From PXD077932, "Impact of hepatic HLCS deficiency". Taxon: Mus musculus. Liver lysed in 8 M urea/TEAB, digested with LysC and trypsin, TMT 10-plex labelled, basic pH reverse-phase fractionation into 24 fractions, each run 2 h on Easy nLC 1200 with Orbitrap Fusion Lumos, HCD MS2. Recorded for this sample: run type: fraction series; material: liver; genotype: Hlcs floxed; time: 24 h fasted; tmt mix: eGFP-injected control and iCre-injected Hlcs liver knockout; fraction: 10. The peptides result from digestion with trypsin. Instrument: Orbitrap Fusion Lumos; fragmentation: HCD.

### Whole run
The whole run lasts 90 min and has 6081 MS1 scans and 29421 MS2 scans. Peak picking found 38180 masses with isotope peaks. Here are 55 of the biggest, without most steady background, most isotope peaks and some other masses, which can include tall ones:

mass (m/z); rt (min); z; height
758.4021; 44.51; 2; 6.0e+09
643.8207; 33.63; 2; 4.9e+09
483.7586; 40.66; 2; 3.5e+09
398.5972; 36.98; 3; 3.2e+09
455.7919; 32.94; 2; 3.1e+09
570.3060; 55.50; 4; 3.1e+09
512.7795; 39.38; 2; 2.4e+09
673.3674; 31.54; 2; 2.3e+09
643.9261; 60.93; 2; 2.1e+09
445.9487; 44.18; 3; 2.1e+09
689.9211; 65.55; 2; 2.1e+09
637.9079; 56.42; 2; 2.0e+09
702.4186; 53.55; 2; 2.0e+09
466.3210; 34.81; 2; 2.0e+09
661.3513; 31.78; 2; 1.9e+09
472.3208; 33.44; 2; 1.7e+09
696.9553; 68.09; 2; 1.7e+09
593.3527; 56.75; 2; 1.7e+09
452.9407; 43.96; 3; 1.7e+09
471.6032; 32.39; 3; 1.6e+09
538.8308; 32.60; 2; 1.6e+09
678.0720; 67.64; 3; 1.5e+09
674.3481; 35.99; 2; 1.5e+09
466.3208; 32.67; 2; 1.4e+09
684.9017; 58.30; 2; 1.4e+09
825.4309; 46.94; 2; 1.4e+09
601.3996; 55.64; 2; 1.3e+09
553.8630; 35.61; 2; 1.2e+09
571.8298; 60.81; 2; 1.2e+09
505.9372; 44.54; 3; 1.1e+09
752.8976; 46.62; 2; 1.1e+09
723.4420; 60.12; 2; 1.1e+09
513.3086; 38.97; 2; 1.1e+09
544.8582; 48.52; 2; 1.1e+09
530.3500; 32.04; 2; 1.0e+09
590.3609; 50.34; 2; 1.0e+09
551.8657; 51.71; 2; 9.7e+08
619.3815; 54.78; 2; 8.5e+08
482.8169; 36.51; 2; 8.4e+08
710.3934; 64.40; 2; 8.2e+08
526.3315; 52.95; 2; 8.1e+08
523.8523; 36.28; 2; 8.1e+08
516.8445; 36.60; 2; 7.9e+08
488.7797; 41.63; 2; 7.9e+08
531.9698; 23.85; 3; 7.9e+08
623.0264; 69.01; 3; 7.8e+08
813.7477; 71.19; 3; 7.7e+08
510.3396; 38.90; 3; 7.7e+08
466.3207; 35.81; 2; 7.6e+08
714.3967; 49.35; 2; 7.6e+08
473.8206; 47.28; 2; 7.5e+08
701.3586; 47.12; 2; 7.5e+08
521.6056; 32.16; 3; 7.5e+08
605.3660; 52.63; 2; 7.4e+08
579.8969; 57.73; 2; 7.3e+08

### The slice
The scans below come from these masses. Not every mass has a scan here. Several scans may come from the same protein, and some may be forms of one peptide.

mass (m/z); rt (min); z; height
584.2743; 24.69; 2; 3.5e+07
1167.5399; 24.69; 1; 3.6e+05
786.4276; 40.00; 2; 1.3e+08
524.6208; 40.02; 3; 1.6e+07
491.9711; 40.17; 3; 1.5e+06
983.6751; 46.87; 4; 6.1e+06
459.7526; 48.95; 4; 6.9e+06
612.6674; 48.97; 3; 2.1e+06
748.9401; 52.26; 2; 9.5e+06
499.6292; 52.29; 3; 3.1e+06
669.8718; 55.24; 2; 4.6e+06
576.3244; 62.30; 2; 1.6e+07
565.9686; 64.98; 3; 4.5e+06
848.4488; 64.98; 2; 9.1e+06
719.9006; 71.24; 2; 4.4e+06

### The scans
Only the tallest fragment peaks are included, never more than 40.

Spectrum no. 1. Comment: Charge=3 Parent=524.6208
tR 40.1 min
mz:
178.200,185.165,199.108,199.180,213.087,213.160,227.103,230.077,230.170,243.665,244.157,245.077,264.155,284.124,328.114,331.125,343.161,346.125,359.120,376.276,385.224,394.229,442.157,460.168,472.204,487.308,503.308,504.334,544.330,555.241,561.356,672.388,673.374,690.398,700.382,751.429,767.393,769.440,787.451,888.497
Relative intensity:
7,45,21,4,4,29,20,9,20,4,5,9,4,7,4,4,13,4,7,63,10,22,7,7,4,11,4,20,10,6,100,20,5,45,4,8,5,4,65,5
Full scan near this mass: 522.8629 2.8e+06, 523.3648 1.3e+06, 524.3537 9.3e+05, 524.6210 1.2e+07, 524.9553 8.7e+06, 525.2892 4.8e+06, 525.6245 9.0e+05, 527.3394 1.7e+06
Fragment ions: y1 376.276, y2 504.334, y3 561.356, y4 690.398, y5 787.451, y5^2 394.229, y6 888.497, b2 213.160, y2-NH3 487.308, y2-NH3^2 244.157, y3-NH3 544.330, y4-H2O 672.388, y4-NH3 673.374, y5-H2O 769.440, y5-H2O^2 385.224, b8-H2O 767.393, a2 185.165, TP internal 199.108, PE internal 227.103, GGD internal 230.077, DE internal 245.077, PEG internal 284.124, DET-H2O internal 328.114, IGGD internal 343.161, DET internal 346.125, GGDE internal 359.120, intact tag 230.170
Peptide candidates: {"VLIGGDETPEGQK(tmt)": 0.99}
Source protein: UDP-glucose 6-dehydrogenase (Ugdh, O70475)

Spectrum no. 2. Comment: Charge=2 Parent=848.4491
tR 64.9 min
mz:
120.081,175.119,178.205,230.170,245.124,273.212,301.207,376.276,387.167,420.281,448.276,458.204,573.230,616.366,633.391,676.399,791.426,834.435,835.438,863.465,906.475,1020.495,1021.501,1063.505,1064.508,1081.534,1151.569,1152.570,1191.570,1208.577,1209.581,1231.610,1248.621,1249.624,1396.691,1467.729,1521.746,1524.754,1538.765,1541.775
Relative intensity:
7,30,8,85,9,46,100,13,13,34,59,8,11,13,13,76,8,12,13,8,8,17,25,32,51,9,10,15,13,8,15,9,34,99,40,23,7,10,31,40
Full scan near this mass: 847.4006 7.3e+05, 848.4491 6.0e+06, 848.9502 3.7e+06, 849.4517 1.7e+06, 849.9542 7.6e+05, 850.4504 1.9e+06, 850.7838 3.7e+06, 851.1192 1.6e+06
Fragment ions: y1 175.119, y6 676.399, y7 791.426, y10 1151.569, y11 1248.621, b1 301.207, b2 448.276, b4 616.366, b5 834.435, b7 1020.495, b9 1208.577, y2-NH3 245.124, y9-NH3 1063.505, a1 273.212, a2 420.281, PAW(diox) internal 387.167, PAW(diox)A internal 458.204, PAW(diox)AD internal 573.230, F immonium 120.081, intact tag 230.170
Peptide candidates: {"(tmt)-AFPAW(diox)ADTSILSR": 0.90}
Source protein: Methylmalonate-semialdehyde/malonate-semialdehyde dehydrogenase [acylating], mitochondrial (Aldh6a1, Q9EQ20)

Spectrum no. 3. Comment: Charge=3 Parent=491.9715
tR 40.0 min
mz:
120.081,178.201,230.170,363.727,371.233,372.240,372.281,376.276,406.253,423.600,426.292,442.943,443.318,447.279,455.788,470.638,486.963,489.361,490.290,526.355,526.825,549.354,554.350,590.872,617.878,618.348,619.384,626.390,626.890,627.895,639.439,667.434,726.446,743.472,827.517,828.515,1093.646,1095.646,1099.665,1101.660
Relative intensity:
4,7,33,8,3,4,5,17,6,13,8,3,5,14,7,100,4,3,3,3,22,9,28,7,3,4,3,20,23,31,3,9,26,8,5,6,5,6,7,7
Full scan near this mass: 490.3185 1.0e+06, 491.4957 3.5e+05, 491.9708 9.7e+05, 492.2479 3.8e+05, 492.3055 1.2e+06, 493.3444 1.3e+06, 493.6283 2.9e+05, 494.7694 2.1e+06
Fragment ions: y1 376.276, y4 743.472, y4^2 372.240, y7^2 549.354, b2 490.290, b3 618.348, y4-NH3 726.446, y4-NH3^2 363.727, b2-CH4SO 426.292, b3-CH4SO 554.350, b4-CH4SO 667.434, parent-CH4SO^3 470.638, intact tag 230.170
Peptide candidates: {"(tmt)-M(ox)LQIPNRK(tmt)": 0.99}
Source protein: Large ribosomal subunit protein bL17m (Mrpl17, Q9D8P4)

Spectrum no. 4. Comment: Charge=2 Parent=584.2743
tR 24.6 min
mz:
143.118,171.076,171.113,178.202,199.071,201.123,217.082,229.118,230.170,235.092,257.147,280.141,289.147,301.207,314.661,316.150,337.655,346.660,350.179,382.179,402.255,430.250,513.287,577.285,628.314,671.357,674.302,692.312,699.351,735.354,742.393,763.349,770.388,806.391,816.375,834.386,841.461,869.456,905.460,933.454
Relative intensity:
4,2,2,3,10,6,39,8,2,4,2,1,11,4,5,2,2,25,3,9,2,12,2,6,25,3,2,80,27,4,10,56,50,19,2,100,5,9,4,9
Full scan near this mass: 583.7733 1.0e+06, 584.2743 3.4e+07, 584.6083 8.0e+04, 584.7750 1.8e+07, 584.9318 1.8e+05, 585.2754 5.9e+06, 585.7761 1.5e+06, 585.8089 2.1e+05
Fragment ions: y2 235.092, b1 301.207, b2 430.250, b3 577.285, b4 692.312, b5 763.349, b6 834.386, b7 933.454, y2-H2O 217.082, y3-H2O 316.150, b3-CH4SO 513.287, b4-CH4SO 628.314, b4-H2O 674.302, b5-CH4SO 699.351, b6-CH4SO 770.388, b6-H2O 816.375, b7-CH4SO 869.456, a2 402.255, a5 735.354, a6 806.391, a7 905.460, AV-CO internal 143.118, AV internal 171.113, VE-CO internal 201.123, VE internal 229.118, intact tag 230.170
Peptide candidates: {"(tmt)-AEM(ox)DAAVES": 0.99}
Source protein: Methylmalonate-semialdehyde/malonate-semialdehyde dehydrogenase [acylating], mitochondrial (Aldh6a1, Q9EQ20)

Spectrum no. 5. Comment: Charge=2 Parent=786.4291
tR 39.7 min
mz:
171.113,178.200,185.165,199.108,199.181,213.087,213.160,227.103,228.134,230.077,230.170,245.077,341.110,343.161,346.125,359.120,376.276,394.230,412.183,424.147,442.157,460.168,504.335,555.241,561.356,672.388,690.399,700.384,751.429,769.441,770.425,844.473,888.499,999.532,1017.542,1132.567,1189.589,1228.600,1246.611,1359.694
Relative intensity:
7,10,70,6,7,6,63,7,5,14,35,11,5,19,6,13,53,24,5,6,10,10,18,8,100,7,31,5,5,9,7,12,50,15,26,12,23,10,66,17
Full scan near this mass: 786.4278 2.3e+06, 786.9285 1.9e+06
Same neutral mass as scan 1, at another charge and at about the same time. Shared peaks include scan 1's b2, y1, y2, y3, y4 and y6.
Fragment ions: y1 376.276, y2 504.335, y3 561.356, y4 690.399, y6 888.499, y7 1017.542, y8 1132.567, y9 1189.589, y10 1246.611, y11 1359.694, b2 213.160, y4-H2O 672.388, y5-H2O 769.441, y5-NH3 770.425, y7-H2O 999.532, y10-H2O 1228.600, a2 185.165, IG internal 171.113, TP internal 199.108, PE internal 227.103, IGG internal 228.134, GGD internal 230.077, DE internal 245.077, IGGD internal 343.161, DET internal 346.125, GGDE internal 359.120, PEGQ internal 412.183, intact tag 230.170
Peptide candidates: {"VLIGGDETPEGQK(tmt)": 0.99}
Source protein: UDP-glucose 6-dehydrogenase (Ugdh, O70475)

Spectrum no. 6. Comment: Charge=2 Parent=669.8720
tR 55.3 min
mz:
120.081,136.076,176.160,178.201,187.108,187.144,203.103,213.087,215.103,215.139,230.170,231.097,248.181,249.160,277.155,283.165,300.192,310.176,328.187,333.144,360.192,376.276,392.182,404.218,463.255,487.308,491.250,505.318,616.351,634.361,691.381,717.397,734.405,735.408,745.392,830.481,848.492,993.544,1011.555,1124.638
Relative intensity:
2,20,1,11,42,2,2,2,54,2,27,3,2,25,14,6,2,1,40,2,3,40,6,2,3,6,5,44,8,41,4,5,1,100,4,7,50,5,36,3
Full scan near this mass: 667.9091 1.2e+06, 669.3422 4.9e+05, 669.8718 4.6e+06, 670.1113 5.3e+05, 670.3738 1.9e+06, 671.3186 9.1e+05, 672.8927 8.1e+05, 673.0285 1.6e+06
Fragment ions: y1 376.276, y2 505.318, y3 634.361, y4 735.408, y5 848.492, y6 1011.555, y7 1124.638, b2 215.103, b3 328.187, b4 491.250, y2-H2O 487.308, y3-H2O 616.351, y4-H2O 717.397, y5-H2O 830.481, y6-H2O 993.544, b3-H2O 310.176, a2 187.108, a3 300.192, a4 463.255, LT-CO internal 187.144, TE-CO internal 203.103, TE-H2O internal 213.087, LT internal 215.139, TE internal 231.097, IY-CO internal 249.160, IY internal 277.155, Y immonium 136.076, intact tag 230.170
Peptide candidates: {"DVIYLTEEK(tmt)": 0.99}
Source protein: Ubiquitin-protein ligase E3A (Ube3a, O08759)

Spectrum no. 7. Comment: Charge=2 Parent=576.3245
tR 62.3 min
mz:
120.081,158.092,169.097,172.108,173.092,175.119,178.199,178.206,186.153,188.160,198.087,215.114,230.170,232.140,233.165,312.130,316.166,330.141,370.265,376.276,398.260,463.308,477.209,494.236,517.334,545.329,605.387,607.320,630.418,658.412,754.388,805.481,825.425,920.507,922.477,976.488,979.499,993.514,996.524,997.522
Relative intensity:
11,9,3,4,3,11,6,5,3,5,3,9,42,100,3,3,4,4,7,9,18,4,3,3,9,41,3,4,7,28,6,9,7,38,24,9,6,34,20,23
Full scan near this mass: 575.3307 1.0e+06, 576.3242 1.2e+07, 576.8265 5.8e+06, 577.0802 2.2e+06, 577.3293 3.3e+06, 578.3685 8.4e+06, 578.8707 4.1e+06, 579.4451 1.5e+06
Fragment ions: y1 175.119, y2 232.140, y4 494.236, y5 607.320, y6 754.388, y7 825.425, b2 398.260, b3 545.329, b4 658.412, b5 805.481, b6 920.507, y1-NH3 158.092, y2-NH3 215.114, y3-NH3 330.141, y4-NH3 477.209, a2 370.265, a3 517.334, a4 630.418, F immonium 120.081, intact tag 230.170
Peptide candidates: {"(tmt)-PAFIFDGR": 0.99}
Source protein: UDP-glucose 6-dehydrogenase (Ugdh, O70475)

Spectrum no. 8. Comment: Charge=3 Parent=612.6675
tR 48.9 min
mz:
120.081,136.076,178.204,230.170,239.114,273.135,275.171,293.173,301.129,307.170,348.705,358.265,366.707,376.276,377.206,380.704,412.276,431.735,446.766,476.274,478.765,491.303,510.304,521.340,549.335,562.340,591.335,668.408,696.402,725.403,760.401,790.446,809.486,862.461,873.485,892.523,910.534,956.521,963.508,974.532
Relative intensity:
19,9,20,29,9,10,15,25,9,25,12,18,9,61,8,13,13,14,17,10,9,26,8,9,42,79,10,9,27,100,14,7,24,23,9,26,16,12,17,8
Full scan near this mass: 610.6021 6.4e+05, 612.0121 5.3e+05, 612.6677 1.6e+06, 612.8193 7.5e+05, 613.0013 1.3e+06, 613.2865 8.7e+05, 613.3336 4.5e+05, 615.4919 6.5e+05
Fragment ions: y1 376.276, y2 491.303, y3 562.340, y4 725.403, y5 862.461, y5^2 431.735, y6 963.508, b1 377.206, b2 476.274, b3^2 307.170, b4 760.401, b4^2 380.704, b5 873.485, b6 974.532, y1-H2O 358.265, b2-CH4SO 412.276, b3-CH4SO 549.335, b4-CH4SO 696.402, b5-CH4SO 809.486, b6-CH4SO 910.534, b6-H2O 956.521, b6-H2O^2 478.765, parent-CH4SO^3 591.335, TH internal 239.114, HY-CO internal 273.135, HY internal 301.129, F immonium 120.081, Y immonium 136.076, intact tag 230.170
Peptide candidates: {"(tmt)-M(ox)VHFLTHYADK(tmt)": 0.99}
Source protein: PAT complex subunit CCDC47 (Ccdc47, Q9D024)

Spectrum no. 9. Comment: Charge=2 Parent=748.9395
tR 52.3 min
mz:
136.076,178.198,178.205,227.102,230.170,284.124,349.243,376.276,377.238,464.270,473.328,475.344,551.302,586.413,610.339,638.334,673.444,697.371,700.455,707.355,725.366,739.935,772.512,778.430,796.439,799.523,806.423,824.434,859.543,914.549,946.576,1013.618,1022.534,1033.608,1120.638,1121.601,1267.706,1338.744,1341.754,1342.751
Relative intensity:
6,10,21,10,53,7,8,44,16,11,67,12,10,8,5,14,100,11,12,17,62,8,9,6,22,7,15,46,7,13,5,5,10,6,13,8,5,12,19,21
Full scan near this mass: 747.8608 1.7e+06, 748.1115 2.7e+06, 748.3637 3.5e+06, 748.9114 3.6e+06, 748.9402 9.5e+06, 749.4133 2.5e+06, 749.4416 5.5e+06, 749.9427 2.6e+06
Fragment ions: y1 376.276, y2 475.344, y4 673.444, y5 772.512, y6 859.543, y7 946.576, y8 1033.608, y9 1120.638, b1 377.238, b2 464.270, b3 551.302, b4 638.334, b5 725.366, b6 824.434, b8 1022.534, b9 1121.601, b5-H2O 707.355, b6-H2O 806.423, a1 349.243, a4 610.339, a5 697.371, a6 796.439, parent-H2O^2 739.935, intact tag 230.170
Peptide candidates: {"(tmt)-FSSSSVPTVK(tmt)": 0.99}
Source protein: Methylmalonate-semialdehyde/malonate-semialdehyde dehydrogenase [acylating], mitochondrial (Aldh6a1, Q9EQ20)

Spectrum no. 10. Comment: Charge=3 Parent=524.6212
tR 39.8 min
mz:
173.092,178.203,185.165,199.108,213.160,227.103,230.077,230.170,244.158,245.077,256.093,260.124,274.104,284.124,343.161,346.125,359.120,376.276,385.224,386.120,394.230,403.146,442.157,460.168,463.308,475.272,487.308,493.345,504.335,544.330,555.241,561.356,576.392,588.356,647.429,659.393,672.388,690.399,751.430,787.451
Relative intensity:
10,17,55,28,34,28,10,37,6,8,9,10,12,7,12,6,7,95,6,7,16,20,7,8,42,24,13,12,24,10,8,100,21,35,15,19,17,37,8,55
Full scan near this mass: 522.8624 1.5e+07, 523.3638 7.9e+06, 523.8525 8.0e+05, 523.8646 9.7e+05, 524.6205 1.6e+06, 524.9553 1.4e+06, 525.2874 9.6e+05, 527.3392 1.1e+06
The same precursor as scan 1 and at about the same time. Recurring here: that scan's b2, y1, y2, y3, y4, y5 and y5^2.
Fragment ions: y1 376.276, y2 504.335, y3 561.356, y4 690.399, y5 787.451, y5^2 394.230, b2 213.160, y2-NH3 487.308, y2-NH3^2 244.158, y3-NH3 544.330, y4-H2O 672.388, y5-H2O^2 385.224, a2 185.165, TP internal 199.108, PE internal 227.103, GGD internal 230.077, DE internal 245.077, PEG internal 284.124, IGGD internal 343.161, DET internal 346.125, GGDE internal 359.120, GDET internal 403.146, intact tag 230.170
Peptide candidates: {"VLIGGDETPEGQK(tmt)": 0.99}
Source protein: UDP-glucose 6-dehydrogenase (Ugdh, O70475)

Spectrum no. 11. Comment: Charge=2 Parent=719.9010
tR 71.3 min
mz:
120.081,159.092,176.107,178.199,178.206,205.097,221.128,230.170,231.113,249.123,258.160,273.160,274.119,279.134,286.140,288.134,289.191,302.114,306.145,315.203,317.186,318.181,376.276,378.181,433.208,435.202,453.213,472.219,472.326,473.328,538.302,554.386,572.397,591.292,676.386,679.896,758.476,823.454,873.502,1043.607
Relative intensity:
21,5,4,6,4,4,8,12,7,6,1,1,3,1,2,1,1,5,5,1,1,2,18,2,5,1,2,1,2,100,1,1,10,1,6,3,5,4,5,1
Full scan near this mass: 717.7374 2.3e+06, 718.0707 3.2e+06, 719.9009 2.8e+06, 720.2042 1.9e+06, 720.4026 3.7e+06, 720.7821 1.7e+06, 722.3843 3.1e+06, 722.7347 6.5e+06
Fragment ions: y1 376.276, y2 473.328, y3 572.397, y4 758.476, y5 873.502, y7 1043.607, b2 249.123, b4 453.213, y3-H2O 554.386, b2-H2O 231.113, b3-H2O 378.181, b4-H2O 435.202, a2 221.128, FG internal 205.097, DW-CO internal 274.119, GLD internal 286.140, TFG-H2O internal 288.134, DW internal 302.114, TFG internal 306.145, FGL internal 318.181, FGLD internal 433.208, GLDW internal 472.219, F immonium 120.081, W immonium 159.092, intact tag 230.170
Peptide candidates: {"FTFGLDWVPK(tmt)": 0.99}
Source protein: Ubiquitin carboxyl-terminal hydrolase 5 (Usp5, P56399)

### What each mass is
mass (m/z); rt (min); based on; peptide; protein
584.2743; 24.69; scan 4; (tmt)-AEM(ox)DAAVES; Aldh6a1
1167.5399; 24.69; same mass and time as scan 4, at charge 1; (tmt)-AEM(ox)DAAVES; Aldh6a1
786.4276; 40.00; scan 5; VLIGGDETPEGQK(tmt); Ugdh
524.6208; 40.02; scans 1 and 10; VLIGGDETPEGQK(tmt); Ugdh
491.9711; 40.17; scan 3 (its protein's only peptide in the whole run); (tmt)-M(ox)LQIPNRK(tmt); Mrpl17 (rests on one peptide)
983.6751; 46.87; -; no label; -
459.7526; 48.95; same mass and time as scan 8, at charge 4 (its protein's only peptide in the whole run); (tmt)-M(ox)VHFLTHYADK(tmt); Ccdc47 (rests on one peptide)
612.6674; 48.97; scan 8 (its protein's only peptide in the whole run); (tmt)-M(ox)VHFLTHYADK(tmt); Ccdc47 (rests on one peptide)
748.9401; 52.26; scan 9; (tmt)-FSSSSVPTVK(tmt); Aldh6a1
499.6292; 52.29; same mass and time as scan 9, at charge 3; (tmt)-FSSSSVPTVK(tmt); Aldh6a1
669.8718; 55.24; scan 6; DVIYLTEEK(tmt); Ube3a
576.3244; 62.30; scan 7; (tmt)-PAFIFDGR; Ugdh
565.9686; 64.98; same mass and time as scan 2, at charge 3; (tmt)-AFPAW(diox)ADTSILSR; Aldh6a1
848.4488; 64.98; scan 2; (tmt)-AFPAW(diox)ADTSILSR; Aldh6a1
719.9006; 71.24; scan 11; FTFGLDWVPK(tmt); Usp5

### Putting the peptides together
- Scans 1, 5, 7 and 10: 2 peptides of UDP-glucose 6-dehydrogenase (Ugdh, O70475). These scans cover residues 178-190 and 435-442 of its 493 residues.
- Scans 2, 4 and 9: 3 peptides of Methylmalonate-semialdehyde/malonate-semialdehyde dehydrogenase [acylating], mitochondrial (Aldh6a1, Q9EQ20). These scans cover residues 32-41, 77-85 and 89-101 of its 535 residues.